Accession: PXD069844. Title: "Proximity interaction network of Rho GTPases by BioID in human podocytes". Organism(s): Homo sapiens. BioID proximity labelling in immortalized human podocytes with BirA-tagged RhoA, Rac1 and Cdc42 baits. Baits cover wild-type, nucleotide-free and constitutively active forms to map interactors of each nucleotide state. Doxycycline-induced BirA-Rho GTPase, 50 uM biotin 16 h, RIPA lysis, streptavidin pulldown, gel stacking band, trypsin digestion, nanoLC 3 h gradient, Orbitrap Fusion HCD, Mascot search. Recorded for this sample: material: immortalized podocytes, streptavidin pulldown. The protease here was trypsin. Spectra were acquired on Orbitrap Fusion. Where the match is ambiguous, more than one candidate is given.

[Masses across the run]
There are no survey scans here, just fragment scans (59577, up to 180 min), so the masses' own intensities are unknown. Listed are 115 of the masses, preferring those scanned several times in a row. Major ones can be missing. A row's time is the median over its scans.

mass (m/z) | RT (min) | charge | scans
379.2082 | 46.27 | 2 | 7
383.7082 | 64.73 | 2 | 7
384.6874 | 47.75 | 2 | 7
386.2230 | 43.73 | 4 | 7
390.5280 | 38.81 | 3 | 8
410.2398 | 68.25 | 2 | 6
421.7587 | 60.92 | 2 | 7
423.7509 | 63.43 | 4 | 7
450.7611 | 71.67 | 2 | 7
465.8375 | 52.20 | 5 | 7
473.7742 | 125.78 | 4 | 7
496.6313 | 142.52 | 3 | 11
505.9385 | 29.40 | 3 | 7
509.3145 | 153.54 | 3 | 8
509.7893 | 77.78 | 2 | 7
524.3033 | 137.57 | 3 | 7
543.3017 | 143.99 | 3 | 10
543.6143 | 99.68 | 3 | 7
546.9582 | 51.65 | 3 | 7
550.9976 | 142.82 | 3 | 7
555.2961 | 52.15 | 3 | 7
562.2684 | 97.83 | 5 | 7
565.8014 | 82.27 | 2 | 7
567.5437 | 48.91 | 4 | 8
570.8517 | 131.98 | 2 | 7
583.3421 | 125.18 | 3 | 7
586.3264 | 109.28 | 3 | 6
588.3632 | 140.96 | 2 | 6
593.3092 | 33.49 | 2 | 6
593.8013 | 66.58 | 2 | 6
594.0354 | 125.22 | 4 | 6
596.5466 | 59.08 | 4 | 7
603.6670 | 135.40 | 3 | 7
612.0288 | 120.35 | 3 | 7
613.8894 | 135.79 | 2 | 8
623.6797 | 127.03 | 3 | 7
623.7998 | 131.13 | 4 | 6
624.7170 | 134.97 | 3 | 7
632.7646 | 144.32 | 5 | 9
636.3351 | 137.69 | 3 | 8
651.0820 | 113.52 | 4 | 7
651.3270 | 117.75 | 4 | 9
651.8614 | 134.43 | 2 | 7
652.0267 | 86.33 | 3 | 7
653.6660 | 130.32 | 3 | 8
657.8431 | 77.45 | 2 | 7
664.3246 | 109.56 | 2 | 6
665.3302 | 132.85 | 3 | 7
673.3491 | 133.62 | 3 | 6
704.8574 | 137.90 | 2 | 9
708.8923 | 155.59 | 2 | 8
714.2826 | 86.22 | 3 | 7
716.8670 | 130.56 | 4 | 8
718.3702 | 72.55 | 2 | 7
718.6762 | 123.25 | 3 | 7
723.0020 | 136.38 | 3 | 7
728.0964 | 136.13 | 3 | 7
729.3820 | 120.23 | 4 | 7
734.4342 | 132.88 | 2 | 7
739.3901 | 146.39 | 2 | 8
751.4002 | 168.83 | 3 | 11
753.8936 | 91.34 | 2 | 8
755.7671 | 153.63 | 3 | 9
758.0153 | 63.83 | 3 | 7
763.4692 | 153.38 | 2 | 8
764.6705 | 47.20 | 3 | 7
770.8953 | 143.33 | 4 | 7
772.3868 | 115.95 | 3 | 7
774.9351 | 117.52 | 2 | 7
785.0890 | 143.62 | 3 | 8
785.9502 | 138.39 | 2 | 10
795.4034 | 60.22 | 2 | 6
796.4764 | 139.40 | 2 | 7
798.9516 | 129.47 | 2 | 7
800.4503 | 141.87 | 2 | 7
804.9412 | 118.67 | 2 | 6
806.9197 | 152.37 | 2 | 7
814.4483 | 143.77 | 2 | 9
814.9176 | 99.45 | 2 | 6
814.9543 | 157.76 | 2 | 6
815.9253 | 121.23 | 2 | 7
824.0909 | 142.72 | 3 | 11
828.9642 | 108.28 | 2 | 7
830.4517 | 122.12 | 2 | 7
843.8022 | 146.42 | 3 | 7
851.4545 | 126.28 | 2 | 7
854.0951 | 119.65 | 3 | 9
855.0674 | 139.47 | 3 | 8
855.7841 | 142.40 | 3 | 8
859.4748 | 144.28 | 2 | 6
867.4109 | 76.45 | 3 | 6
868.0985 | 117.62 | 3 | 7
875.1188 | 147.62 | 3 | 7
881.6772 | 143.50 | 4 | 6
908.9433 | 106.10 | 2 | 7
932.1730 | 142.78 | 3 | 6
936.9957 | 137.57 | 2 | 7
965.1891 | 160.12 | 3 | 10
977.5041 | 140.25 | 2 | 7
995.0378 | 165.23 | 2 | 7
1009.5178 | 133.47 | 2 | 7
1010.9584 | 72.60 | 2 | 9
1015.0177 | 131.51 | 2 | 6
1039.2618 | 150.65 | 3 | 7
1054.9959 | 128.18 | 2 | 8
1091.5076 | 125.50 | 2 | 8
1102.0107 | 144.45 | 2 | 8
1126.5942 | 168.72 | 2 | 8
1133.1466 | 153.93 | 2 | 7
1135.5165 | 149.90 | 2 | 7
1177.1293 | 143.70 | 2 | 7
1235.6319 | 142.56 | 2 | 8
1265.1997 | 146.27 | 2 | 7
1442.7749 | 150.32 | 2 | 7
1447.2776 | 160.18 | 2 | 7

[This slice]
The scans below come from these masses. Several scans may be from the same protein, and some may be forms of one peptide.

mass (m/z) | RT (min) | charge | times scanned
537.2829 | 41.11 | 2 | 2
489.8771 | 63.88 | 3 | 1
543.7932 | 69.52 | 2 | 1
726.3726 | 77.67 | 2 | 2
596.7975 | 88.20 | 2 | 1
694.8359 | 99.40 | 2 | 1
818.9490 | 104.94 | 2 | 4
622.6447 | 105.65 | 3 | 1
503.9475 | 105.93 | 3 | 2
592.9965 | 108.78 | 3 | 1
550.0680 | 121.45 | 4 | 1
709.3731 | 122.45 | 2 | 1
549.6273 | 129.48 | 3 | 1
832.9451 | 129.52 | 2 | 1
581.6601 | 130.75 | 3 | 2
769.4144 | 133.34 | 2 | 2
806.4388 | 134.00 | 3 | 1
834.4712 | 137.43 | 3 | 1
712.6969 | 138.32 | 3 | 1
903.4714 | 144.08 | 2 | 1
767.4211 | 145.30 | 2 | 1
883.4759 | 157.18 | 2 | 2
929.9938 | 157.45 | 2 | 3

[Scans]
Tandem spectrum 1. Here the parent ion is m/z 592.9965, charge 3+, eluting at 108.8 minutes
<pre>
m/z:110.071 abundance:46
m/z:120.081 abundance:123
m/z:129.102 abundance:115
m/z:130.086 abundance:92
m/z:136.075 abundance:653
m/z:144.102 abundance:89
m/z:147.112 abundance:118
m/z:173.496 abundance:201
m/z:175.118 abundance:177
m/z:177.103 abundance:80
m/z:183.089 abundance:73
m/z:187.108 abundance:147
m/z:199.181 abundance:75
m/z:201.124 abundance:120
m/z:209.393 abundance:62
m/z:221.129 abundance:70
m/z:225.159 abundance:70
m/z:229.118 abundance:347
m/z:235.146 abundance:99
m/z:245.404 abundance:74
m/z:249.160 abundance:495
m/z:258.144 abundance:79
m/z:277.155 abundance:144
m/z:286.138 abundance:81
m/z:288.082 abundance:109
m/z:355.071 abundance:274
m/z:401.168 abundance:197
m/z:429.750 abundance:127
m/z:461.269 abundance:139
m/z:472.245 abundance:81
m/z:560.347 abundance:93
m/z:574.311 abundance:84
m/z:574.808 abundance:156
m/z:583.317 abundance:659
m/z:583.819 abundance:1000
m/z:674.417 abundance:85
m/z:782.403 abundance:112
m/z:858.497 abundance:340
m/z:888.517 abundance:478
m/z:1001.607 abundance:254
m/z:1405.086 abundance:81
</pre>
Fragment ions:
129.102	y1-H2O+
130.086	y1-NH3+
136.075	Imm-Y
147.112	y1+
249.160	a2+
258.144	y2-NH3+
277.155	b2+
286.138	int(DGL)
288.082	int(DDG)
401.168	int(DDGL)
461.269	y3+
560.347	y4+
888.517	y7+
1001.607	y8+
Candidate: IYVDDGLISLQVK[Carboxymethyl]QK
Estimated confidence: 40%

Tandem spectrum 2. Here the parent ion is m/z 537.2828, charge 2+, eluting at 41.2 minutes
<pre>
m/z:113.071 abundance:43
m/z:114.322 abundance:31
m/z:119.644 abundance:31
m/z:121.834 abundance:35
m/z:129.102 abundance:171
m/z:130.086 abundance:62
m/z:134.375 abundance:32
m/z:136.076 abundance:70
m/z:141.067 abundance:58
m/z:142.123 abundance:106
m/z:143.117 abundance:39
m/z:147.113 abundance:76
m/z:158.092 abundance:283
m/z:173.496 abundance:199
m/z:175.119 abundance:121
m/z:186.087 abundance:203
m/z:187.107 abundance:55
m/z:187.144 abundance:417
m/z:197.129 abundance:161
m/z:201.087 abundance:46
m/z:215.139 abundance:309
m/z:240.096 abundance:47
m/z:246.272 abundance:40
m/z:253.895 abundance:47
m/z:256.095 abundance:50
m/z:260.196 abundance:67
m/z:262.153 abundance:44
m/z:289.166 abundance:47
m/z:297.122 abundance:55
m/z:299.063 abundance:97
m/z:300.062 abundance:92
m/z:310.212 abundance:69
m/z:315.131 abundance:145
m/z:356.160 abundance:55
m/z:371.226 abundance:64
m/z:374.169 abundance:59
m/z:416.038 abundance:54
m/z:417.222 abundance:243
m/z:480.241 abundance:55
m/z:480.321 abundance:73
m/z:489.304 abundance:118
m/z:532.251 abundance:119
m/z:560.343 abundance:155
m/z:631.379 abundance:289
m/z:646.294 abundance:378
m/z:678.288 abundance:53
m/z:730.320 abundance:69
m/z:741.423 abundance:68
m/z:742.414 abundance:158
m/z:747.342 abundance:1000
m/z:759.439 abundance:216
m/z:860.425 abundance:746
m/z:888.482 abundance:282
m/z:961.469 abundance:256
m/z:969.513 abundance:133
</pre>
Fragment ions:
129.102	y1-H2O+
130.086	y1-NH3+
147.113	y1+
158.092	a2+
186.087	b2+
260.196	y2+
297.122	b3-H2O+
315.131	b3+
371.226	y3-NH3+
489.304	y4+
560.343	y5+
631.379	y6+
741.423	y7-H2O+
742.414	y7-NH3+
759.439	y7+
888.482	y8+
Candidate: NAEQAATQLK
Estimated confidence: 99%

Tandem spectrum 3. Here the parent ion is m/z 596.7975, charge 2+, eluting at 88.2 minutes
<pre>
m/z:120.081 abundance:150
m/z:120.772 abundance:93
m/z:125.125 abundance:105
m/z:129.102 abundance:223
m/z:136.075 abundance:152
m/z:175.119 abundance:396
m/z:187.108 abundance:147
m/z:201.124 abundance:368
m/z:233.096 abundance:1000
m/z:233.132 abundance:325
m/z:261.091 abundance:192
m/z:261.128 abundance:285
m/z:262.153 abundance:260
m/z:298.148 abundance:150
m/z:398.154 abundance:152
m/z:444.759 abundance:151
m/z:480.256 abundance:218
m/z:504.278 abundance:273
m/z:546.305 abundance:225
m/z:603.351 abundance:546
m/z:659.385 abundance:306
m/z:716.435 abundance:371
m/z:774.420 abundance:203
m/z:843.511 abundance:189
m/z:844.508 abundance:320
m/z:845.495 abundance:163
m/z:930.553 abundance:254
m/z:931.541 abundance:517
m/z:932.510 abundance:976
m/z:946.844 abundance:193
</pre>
Fragment ions:
175.119	y1+
187.108	int(VS)
233.096	a2+
261.091	b2+
262.153	y2+
504.278	y4+
603.351	y5+
716.435	y6+
932.510	y8+
Candidate: C[Carboxymethyl]VSELVIESR
Estimated confidence: 99%

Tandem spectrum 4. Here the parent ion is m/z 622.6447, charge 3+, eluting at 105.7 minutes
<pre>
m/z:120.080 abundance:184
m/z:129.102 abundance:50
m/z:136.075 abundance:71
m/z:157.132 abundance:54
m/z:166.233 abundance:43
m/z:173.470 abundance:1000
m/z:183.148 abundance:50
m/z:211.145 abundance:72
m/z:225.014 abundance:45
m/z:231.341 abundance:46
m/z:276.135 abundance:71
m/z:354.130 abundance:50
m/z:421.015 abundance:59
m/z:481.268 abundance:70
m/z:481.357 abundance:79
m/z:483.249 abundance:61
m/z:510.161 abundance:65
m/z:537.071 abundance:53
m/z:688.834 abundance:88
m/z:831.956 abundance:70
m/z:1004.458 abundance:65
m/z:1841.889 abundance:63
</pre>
Fragment ions:
120.080	Imm-F
136.075	Imm-Y
276.135	b2+
483.249	y4+
688.834	y11++
Candidate: FQTIPLYYIEDHNGR
Estimated confidence: 60%

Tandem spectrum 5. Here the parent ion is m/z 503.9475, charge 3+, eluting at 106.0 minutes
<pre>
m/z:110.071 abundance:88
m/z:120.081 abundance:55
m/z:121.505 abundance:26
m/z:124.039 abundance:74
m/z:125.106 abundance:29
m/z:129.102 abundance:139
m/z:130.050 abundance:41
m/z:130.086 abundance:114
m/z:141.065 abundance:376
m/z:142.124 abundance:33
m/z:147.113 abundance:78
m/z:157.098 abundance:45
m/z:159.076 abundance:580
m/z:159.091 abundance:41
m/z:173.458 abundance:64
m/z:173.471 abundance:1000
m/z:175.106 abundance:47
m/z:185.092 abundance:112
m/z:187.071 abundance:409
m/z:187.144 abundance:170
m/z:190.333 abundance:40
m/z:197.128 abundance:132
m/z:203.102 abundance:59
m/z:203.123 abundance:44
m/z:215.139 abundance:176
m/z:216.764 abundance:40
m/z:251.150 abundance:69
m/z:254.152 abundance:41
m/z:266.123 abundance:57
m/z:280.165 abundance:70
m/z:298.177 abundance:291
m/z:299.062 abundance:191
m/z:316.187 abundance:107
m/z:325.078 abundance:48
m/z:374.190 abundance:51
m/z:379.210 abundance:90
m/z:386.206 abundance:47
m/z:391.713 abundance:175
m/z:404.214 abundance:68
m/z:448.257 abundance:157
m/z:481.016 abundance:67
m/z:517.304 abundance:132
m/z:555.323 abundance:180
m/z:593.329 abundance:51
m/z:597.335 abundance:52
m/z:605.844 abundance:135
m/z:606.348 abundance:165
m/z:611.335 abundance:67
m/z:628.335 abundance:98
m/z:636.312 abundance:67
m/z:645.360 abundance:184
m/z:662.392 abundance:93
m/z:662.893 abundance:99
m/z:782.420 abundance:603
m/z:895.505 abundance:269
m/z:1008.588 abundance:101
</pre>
Fragment ions:
110.071	Imm-H
129.102	y1-H2O+
130.086	y1-NH3+
147.113	y1+
159.076	a2+
185.092	int(TT-H2O)
187.071	b2+
187.144	int(LT-CO)
197.128	int(LT-H2O)
203.102	int(TT)
215.139	int(LT)
251.150	int(IH)
298.177	int(LTT-H2O)
316.187	int(LTT)
379.210	int(IHQ)
386.206	y3-H2O+
391.713	y6++
404.214	y3+
448.257	y7++
517.304	y4+
555.323	y9++
597.335	b6-H2O+
605.844	y10++
606.348	y10++ isotope
628.335	y5-NH3+
645.360	y5+
662.392	y11++
662.893	y11++ isotope
782.420	y6+
895.505	y7+
1008.588	y8+
Candidate: GELTTLIHQLQEK
Estimated confidence: 99%

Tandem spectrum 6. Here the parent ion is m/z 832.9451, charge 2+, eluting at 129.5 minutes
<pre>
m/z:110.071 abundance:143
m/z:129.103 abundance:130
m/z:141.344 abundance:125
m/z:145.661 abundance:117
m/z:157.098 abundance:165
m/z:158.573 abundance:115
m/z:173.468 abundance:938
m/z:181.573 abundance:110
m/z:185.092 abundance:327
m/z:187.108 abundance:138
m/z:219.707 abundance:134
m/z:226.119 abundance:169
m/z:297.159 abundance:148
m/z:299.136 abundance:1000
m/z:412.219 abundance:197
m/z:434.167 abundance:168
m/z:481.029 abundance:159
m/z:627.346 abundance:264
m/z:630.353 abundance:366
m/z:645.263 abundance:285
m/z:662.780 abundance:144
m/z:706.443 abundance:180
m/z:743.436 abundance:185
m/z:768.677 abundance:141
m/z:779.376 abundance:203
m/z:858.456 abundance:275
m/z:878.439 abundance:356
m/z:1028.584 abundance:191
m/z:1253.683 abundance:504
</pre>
Fragment ions:
129.103	y1-H2O+
157.098	a2+
185.092	b2+
187.108	int(VS)
226.119	int(PGA)
297.159	int(PGAA)
299.136	b3+
412.219	b4+
627.346	y13++
630.353	y6+
743.436	y7+
858.456	y8+
1028.584	y10+
1253.683	y13+
Candidate: [Formyl]-GVNLPGAAVDLPAVSEK
Estimated confidence: 35%

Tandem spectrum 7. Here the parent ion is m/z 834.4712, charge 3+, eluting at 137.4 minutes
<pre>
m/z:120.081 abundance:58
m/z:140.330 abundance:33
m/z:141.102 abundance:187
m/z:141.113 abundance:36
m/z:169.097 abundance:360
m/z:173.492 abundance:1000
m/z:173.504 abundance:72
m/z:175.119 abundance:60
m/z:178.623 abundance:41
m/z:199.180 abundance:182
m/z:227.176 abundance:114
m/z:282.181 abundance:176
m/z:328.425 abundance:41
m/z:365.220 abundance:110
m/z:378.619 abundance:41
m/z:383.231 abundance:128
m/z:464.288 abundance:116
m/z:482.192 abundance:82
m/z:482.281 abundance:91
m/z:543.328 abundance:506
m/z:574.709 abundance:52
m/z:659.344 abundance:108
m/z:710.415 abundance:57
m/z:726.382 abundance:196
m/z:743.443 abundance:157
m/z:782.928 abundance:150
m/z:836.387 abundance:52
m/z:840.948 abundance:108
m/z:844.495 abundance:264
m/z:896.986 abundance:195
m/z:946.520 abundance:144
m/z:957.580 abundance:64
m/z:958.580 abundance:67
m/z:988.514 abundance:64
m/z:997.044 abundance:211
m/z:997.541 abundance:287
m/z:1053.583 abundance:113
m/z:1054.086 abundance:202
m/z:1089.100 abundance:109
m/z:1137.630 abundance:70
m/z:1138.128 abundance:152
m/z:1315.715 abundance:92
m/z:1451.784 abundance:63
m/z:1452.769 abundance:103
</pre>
Fragment ions: nothing assigned
Candidate: none found

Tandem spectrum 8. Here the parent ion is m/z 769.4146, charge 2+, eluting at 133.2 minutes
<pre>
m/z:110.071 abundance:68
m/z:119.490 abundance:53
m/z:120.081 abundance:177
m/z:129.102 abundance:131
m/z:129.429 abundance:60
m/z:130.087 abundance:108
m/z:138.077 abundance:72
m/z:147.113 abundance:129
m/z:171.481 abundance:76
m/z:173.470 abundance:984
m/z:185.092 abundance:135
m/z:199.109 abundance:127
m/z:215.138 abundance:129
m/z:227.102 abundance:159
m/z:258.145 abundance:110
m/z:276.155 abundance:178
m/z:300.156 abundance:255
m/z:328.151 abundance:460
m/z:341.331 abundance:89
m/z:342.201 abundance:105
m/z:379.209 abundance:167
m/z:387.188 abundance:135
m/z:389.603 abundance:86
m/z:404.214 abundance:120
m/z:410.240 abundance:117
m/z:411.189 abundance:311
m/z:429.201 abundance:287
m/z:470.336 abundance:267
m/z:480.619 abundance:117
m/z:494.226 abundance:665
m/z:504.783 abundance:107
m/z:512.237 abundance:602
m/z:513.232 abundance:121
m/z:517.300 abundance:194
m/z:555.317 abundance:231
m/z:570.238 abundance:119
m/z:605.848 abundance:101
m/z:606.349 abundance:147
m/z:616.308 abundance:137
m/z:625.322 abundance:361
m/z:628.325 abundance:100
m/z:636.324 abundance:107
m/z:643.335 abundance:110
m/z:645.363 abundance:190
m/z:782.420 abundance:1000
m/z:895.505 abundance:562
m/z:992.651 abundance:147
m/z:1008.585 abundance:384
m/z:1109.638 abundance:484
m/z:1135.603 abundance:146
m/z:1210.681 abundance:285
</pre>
Against scan 5, this peptide measures about 27.99 Da heavier. Recurring here: that scan's y3+, y4+, y5+, y6+, y7+, y8+, y9++ and y10++.
Fragment ions:
110.071	Imm-H
129.102	y1-H2O+
130.087	y1-NH3+
147.113	y1+
215.138	int(LT)
258.145	y2-H2O+
276.155	y2+
300.156	a3+
328.151	b3+
379.209	int(IHQ)
387.188	y3-NH3+
404.214	y3+
411.189	b4-H2O+
429.201	b4+
512.237	b5-H2O+
517.300	y4+
555.317	y9++
605.848	y10++
606.349	y10++ isotope
625.322	b6-H2O+
628.325	y5-NH3+
643.335	b6+
645.363	y5+
782.420	y6+
895.505	y7+
1008.585	y8+
1109.638	y9+
1210.681	y10+
Candidate: [Formyl]-GELTTLIHQLQEK
Estimated confidence: 90%

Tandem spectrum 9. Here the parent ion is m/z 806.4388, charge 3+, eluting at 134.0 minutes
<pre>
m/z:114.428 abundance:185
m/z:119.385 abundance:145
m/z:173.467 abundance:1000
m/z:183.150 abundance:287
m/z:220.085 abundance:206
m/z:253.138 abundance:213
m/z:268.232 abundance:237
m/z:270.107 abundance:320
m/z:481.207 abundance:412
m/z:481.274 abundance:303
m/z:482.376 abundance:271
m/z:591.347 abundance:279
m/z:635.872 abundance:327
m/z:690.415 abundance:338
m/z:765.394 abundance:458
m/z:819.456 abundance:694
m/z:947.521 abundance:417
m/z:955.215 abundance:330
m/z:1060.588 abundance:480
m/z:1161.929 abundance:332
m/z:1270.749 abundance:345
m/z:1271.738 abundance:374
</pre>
Fragment ions:
270.107	int(PGD)
591.347	y5+
635.872	y11++
690.415	y6+
765.394	b7+
819.456	y7+
947.521	y8+
1060.588	y9+
1270.749	y11+
Candidate: GQHETVIPGDLPLIQEVTTTLR
Estimated confidence: 90%

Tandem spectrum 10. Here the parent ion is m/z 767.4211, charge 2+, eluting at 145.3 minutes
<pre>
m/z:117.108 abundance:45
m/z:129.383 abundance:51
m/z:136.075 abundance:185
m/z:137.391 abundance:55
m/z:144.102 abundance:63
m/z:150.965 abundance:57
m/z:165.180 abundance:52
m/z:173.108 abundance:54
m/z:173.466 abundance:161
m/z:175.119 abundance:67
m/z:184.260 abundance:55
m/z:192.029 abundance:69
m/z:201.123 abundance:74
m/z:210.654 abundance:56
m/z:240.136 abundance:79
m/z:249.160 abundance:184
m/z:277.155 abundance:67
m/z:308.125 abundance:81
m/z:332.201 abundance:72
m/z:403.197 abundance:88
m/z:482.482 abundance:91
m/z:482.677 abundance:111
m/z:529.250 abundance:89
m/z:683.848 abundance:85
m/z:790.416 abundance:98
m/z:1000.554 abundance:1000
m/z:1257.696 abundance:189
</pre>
Fragment ions:
136.075	Imm-Y
175.119	y1+
201.123	int(SL)
249.160	a2+
277.155	b2+
308.125	int(YGS)
403.197	b4-H2O+
790.416	y6+
1000.554	y8+
1257.696	y11+
Candidate: LYGSLPLC[Carboxymethyl]VLLER
Estimated confidence: 90%

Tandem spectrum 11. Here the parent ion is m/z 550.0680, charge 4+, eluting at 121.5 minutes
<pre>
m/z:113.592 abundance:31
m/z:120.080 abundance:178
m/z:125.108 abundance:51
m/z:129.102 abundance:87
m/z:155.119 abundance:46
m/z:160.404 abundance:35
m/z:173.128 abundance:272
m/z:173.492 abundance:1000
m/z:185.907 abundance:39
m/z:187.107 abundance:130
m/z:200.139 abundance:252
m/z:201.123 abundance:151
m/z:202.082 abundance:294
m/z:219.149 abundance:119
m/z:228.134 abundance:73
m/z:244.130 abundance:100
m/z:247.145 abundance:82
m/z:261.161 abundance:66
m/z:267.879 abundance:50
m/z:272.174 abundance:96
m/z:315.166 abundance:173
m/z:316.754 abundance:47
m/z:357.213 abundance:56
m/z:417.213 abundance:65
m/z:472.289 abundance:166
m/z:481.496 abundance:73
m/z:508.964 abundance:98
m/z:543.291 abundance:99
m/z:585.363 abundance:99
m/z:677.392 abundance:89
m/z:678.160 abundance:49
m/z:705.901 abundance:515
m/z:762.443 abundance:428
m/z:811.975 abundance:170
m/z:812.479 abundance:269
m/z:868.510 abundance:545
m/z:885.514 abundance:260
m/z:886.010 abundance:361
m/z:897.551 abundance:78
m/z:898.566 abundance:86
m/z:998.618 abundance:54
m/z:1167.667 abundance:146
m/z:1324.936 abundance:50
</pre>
Fragment ions:
120.080	Imm-F
173.128	a2+
201.123	b2+
202.082	int(SN)
219.149	int(FV-CO)
228.134	y4-NH3++
244.130	int(GK[Carboxymethyl])
247.145	int(FV)
261.161	int(IF)
272.174	y2+
315.166	b3+
357.213	int(IGK[Carboxymethyl])
472.289	y4+
677.392	y11++
705.901	y12++
762.443	y13++
811.975	y14++
812.479	y14++ isotope
868.510	y7+
885.514	y15++
886.010	y15++ isotope
1167.667	y10+
Candidate: LSNIFVIGK[Carboxymethyl]GNKPWISLPR
Estimated confidence: 70%

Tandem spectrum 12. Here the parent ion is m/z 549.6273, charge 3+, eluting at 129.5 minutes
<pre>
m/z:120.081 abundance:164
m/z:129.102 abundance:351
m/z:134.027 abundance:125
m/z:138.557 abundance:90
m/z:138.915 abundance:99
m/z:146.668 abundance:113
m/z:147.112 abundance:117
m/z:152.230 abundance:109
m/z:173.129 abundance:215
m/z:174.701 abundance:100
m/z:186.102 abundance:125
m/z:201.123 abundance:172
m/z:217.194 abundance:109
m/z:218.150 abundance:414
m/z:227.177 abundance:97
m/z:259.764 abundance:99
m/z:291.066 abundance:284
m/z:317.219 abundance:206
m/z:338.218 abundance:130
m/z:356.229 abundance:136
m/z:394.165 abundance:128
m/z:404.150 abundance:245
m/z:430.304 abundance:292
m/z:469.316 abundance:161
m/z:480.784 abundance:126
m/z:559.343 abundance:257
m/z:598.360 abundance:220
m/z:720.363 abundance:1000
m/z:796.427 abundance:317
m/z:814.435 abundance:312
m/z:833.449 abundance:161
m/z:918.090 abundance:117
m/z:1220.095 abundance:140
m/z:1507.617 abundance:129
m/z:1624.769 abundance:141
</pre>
Fragment ions:
129.102	y1-H2O+
147.112	y1+
201.123	y2-NH3+
218.150	y2+
227.177	int(IL)
291.066	int(C[Carboxymethyl]E)
317.219	y3+
338.218	b3-H2O+
356.229	b3+
404.150	int(LC[Carboxymethyl]E)
430.304	y4+
469.316	b4+
559.343	y5+
598.360	b5+
720.363	y6+
796.427	b7-H2O+
814.435	b7+
833.449	y7+
Candidate: KNILEESLC[Carboxymethyl]ELVAK
Estimated confidence: 99%

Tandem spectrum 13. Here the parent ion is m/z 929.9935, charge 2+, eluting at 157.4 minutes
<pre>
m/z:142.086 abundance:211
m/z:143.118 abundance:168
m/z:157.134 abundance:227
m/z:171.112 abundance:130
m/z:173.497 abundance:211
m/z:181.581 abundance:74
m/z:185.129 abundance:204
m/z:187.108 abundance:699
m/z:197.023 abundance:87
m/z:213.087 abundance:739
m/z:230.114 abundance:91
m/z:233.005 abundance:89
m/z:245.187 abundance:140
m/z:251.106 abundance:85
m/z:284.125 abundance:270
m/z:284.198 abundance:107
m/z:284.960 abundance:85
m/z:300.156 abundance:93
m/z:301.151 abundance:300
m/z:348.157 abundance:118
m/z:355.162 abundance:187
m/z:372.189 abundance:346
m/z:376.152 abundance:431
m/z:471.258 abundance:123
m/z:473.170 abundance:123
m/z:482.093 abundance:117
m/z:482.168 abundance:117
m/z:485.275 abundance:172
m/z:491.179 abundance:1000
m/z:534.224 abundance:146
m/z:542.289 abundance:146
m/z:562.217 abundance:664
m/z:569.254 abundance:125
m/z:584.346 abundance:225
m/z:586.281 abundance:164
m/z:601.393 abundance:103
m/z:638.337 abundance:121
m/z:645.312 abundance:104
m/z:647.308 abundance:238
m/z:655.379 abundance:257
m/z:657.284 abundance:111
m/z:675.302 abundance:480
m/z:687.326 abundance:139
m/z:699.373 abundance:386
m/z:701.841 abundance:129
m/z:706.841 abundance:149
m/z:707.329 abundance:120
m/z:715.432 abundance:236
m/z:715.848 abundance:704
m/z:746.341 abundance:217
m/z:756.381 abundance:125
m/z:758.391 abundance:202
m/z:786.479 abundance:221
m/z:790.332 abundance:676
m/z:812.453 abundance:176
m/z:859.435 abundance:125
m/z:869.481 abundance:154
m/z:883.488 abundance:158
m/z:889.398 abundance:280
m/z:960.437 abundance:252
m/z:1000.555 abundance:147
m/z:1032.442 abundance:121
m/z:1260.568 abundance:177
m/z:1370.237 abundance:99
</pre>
Fragment ions:
157.134	a2+
185.129	b2+
245.187	y2+
284.198	y3-H2O+
584.346	y11-NH3++
601.393	y5+
647.308	a6+
657.284	b6-H2O+
675.302	b6+
715.432	y6+
746.341	b7+
786.479	y7+
859.435	b8+
1000.555	y9+
Candidate: LAPDYDALDVANK[Carboxymethyl]IGII
Estimated confidence: 70%

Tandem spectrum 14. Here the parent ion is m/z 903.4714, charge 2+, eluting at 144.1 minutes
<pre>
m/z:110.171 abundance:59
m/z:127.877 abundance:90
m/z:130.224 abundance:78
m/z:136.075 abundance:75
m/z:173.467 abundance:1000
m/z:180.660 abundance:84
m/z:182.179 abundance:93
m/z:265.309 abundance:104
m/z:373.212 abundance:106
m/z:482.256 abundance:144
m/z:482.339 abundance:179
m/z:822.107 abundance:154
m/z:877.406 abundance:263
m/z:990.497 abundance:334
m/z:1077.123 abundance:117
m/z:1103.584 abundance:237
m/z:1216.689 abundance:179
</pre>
Fragment ions:
136.075	Imm-Y
877.406	y7+
990.497	y8+
1103.584	y9+
Candidate: YLPDTLLLEEC[Carboxymethyl]GLLR
Estimated confidence: 60%

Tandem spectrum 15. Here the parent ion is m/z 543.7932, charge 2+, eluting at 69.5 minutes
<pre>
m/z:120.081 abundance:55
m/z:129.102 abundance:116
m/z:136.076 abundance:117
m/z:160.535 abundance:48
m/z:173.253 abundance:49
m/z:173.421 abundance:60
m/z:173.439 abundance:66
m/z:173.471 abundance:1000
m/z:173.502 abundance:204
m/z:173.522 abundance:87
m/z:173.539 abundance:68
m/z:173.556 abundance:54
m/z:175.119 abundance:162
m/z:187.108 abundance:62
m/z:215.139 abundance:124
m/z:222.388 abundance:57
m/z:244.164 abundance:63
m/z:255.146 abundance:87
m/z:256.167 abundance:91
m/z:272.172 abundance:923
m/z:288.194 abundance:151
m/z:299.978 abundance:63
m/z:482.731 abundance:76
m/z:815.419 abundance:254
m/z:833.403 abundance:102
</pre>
Fragment ions: nothing assigned
Candidate: unidentified

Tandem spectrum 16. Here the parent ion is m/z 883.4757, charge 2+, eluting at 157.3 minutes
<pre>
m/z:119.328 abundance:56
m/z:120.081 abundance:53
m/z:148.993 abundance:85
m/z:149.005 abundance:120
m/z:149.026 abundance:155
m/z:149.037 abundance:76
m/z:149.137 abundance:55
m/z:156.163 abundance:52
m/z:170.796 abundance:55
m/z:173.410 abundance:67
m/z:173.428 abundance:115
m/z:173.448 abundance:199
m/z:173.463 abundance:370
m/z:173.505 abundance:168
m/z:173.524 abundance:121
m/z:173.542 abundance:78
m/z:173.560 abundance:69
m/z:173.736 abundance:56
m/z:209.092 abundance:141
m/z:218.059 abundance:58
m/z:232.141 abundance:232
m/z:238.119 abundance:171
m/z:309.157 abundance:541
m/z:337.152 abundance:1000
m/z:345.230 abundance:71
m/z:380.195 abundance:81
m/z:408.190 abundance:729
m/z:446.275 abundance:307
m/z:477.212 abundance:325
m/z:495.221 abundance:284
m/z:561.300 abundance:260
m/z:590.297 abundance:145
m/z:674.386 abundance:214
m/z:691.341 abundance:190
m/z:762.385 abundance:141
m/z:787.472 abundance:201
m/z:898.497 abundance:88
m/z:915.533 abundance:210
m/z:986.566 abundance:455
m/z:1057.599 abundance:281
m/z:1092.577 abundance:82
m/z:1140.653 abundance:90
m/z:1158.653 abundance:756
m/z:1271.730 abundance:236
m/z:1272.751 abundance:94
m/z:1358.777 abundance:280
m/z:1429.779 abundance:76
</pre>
Fragment ions:
209.092	b2+
232.141	y2+
238.119	a3+
309.157	a4+
337.152	b4+
345.230	y3+
380.195	a5+
408.190	b5+
446.275	y4+
477.212	b6-H2O+
495.221	b6+
561.300	y5+
590.297	b7-H2O+
674.386	y6+
691.341	b8-H2O+
762.385	b9-H2O+
787.472	y7+
898.497	y8-NH3+
915.533	y8+
986.566	y9+
1057.599	y10+
1092.577	b12+
1140.653	y11-H2O+
1158.653	y11+
1271.730	y12+
1358.777	y13+
Candidate: [Gln->pyro-Glu]-QPGAASLTAAQLLDTLGR
Estimated confidence: 99%

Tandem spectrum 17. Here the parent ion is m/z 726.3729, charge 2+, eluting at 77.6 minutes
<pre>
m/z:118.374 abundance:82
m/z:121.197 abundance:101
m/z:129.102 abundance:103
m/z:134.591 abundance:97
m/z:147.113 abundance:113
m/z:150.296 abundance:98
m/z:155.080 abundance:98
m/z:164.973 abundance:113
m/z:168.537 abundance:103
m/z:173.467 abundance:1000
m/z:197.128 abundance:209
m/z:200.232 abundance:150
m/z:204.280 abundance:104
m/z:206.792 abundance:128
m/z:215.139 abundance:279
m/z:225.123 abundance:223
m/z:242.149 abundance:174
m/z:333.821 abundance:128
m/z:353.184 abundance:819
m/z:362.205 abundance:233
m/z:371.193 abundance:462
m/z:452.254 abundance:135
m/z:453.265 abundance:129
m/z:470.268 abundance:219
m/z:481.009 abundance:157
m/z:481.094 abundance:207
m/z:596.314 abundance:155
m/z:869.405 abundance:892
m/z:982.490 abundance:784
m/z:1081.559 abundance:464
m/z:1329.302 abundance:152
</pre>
Fragment ions:
129.102	y1-H2O+
147.113	y1+
215.139	a2+
225.123	b2-H2O+
242.149	int(LQ)
353.184	b3-H2O+
362.205	y3+
371.193	b3+
452.254	b4-H2O+
470.268	b4+
596.314	y10-H2O++
869.405	y7+
982.490	y8+
1081.559	y9+
Candidate: ELQVLSEQYSQK
Estimated confidence: 90%

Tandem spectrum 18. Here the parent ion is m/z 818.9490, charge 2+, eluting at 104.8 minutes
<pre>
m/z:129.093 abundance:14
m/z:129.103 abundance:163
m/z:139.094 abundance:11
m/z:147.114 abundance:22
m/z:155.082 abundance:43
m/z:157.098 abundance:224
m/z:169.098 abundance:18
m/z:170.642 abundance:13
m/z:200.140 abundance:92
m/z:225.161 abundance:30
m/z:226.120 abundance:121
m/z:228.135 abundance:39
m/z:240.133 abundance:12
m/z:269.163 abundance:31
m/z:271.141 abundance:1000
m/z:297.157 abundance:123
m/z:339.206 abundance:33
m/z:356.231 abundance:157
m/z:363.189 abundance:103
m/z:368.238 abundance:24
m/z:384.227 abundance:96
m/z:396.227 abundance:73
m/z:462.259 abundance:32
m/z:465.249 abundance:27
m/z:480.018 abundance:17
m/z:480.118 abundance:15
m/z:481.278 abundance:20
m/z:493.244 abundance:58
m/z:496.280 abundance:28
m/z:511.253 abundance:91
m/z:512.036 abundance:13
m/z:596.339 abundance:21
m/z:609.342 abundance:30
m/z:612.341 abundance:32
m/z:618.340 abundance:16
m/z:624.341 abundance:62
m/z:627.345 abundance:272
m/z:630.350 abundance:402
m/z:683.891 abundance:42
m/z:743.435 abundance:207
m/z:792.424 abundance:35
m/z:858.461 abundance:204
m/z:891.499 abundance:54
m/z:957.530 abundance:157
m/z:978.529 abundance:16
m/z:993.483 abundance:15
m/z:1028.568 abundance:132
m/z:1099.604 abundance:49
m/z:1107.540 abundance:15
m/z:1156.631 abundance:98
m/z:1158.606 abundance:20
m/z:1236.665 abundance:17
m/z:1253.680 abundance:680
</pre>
Fragment ions:
129.103	a2+
147.114	y1+
155.082	int(PG)
157.098	b2+
169.098	int(PA)
200.140	int(NL-CO)
226.120	int(PGA)
228.135	int(NL)
271.141	b3+
297.157	int(PGAA)
339.206	int(LPGA)
356.231	a4+
363.189	y3+
384.227	b4+
396.227	int(PGAAV)
462.259	y4+
481.278	b5+
511.253	int(PGAAVD)
609.342	b7+
612.341	y6-H2O+
618.340	y13-H2O++
627.345	y13++
630.350	y6+
683.891	y14++
743.435	y7+
858.461	y8+
957.530	y9+
1028.568	y10+
1099.604	y11+
1156.631	y12+
1236.665	y13-NH3+
1253.680	y13+
Candidate: GVNLPGAAVDLPAVSEK
Estimated confidence: 99%

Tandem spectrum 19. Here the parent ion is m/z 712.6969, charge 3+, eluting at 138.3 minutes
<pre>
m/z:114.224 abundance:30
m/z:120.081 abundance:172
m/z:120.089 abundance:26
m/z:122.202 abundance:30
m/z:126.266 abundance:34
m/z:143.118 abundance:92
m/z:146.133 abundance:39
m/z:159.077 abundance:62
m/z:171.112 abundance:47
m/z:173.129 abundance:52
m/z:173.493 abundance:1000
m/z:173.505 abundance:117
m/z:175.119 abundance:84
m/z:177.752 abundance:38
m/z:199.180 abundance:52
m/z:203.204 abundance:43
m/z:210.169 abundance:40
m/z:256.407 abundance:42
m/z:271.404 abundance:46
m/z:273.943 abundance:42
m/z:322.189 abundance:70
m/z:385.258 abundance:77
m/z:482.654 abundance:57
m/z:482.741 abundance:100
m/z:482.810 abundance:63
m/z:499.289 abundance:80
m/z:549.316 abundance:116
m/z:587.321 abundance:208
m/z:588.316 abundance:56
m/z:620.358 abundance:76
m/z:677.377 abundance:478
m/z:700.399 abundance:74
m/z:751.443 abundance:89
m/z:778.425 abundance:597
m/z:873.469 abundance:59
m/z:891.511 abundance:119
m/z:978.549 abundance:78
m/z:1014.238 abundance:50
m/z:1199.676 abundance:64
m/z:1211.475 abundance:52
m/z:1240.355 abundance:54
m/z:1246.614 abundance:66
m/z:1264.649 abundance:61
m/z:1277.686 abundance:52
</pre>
Fragment ions:
120.081	Imm-F
143.118	a2+
159.077	int(TG)
171.112	b2+
175.119	y1+
322.189	y2+
499.289	b5+
549.316	y4+
620.358	y5+
677.377	y6+
778.425	y7+
891.511	y8+
978.549	y9+
1246.614	y13-H2O+
1264.649	y13+
Candidate: GITNLC[Carboxymethyl]VIGGDGSLTGANLFR
Estimated confidence: 50%
Alternative assignments: GITNLC[Carboxymethyl]VIGGDGSLTGANIFR 50%

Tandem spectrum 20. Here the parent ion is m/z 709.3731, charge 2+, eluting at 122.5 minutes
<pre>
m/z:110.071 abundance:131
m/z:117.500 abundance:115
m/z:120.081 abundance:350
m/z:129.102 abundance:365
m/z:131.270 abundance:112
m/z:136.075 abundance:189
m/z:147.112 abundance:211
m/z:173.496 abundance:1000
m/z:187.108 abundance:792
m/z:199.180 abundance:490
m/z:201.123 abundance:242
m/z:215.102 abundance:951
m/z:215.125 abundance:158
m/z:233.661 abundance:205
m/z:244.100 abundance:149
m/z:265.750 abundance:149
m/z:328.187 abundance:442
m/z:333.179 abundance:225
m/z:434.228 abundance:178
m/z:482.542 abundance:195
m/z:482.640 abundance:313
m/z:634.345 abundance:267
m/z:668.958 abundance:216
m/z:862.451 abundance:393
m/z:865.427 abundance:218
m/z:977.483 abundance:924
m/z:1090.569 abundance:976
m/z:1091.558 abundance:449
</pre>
Fragment ions:
129.102	y1-H2O+
147.112	y1+
187.108	a2+
201.123	int(LS)
215.102	b2+
328.187	b3+
333.179	y3+
434.228	y4+
634.345	y6+
862.451	y8+
977.483	y9+
1090.569	y10+
Candidate: DVILDDLSLTGEK
Estimated confidence: 99%

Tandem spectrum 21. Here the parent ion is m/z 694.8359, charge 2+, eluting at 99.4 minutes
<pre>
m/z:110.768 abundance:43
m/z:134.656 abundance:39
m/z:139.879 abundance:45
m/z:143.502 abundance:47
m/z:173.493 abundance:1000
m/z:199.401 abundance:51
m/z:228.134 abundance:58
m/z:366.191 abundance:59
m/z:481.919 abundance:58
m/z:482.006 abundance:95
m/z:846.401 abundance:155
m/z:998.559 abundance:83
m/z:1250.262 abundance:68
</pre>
Fragment ions:
228.134	b2+
846.401	y6+
Candidate: NLSEVPQC[Carboxymethyl]VWR
Estimated confidence: 60%

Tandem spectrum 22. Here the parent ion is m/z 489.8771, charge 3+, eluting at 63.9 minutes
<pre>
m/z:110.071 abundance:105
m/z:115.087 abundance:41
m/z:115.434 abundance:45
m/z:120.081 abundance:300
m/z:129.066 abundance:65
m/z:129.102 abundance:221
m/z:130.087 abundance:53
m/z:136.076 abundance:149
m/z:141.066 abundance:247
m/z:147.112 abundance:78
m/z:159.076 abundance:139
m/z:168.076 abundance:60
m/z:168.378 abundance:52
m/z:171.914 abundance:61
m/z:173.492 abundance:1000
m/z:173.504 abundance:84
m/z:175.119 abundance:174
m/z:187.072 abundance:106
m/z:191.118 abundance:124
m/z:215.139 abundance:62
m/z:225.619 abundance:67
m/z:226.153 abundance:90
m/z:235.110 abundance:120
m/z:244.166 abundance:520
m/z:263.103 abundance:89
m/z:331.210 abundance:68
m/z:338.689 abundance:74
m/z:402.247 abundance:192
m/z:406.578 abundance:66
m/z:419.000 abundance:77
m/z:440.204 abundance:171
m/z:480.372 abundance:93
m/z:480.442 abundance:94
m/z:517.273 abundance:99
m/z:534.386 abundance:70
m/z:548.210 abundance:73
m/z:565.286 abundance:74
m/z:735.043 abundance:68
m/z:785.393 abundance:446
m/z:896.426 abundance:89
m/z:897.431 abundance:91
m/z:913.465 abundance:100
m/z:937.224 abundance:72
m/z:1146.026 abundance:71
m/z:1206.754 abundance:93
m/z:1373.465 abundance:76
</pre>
Fragment ions: nothing assigned
Candidate: not identified

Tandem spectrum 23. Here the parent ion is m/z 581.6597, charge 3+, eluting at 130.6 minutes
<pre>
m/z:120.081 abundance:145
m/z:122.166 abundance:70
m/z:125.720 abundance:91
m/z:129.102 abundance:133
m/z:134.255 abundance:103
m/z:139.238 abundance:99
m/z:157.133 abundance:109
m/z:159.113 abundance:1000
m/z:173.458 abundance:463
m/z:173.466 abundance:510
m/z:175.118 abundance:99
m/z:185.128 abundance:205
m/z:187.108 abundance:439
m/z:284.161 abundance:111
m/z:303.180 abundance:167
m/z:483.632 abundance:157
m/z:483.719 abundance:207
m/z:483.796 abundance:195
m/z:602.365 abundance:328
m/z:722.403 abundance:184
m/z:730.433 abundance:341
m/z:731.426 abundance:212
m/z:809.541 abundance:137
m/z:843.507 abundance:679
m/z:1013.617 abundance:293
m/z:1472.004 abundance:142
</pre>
Fragment ions:
157.133	int(LA-CO)
159.113	a2+
175.118	y1+
185.128	int(LA)
187.108	b2+
303.180	y2+
602.365	y4+
722.403	y12++
730.433	y5+
843.507	y6+
1013.617	y8+
Candidate: SVLAETEGILQK[Carboxymethyl]LQR
Estimated confidence: 75%

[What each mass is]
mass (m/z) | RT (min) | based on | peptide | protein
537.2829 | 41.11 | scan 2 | NAEQAATQLK | KTN1
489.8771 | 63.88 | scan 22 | unlabelled | -
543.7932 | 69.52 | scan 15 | unlabelled | -
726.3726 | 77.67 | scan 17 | ELQVLSEQYSQK | TRIOBP
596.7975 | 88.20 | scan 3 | C[Carboxymethyl]VSELVIESR | NUP93
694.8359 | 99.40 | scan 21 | NLSEVPQC[Carboxymethyl]VWR (uncertain) | LRRC40, if the peptide is right
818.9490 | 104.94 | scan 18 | GVNLPGAAVDLPAVSEK | PKM
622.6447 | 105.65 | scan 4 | FQTIPLYYIEDHNGR (uncertain) | BMS1, if the peptide is right
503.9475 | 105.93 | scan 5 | GELTTLIHQLQEK | KTN1
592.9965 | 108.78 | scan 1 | IYVDDGLISLQVK[Carboxymethyl]QK (only a guess) | PKM, if the peptide is right
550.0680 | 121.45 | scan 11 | LSNIFVIGK[Carboxymethyl]GNKPWISLPR (uncertain) | RPS4X, if the peptide is right
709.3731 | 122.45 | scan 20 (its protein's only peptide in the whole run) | DVILDDLSLTGEK | DYSF (rests on one peptide)
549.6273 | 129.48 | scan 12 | KNILEESLC[Carboxymethyl]ELVAK | PRKDC
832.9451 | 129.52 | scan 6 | [Formyl]-GVNLPGAAVDLPAVSEK (only a guess) | PKM, if the peptide is right
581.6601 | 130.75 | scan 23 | SVLAETEGILQK[Carboxymethyl]LQR (uncertain) | KTN1, if the peptide is right
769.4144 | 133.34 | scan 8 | [Formyl]-GELTTLIHQLQEK | KTN1
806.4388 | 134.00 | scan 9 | GQHETVIPGDLPLIQEVTTTLR | DOCK1
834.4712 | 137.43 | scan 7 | unlabelled | -
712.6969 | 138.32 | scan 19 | GITNLC[Carboxymethyl]VIGGDGSLTGANLFR (I or L uncertain) | PFKP (or a close relative)
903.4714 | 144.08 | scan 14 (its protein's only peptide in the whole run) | YLPDTLLLEEC[Carboxymethyl]GLLR (uncertain) | COMT, if the peptide is right (rests on one peptide)
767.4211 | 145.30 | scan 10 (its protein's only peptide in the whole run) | LYGSLPLC[Carboxymethyl]VLLER | RCE1 (rests on one peptide)
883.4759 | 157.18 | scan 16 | [Gln->pyro-Glu]-QPGAASLTAAQLLDTLGR | FAM83H
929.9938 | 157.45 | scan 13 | LAPDYDALDVANK[Carboxymethyl]IGII (uncertain) | RPL23A, if the peptide is right

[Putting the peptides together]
- Scans 2, 5 and 8: 2 peptides of Kinectin (KTN1, Q86UP2). These scans cover residues 325-337 and 478-487 of its 1357 residues. Scan 23 may belong here too.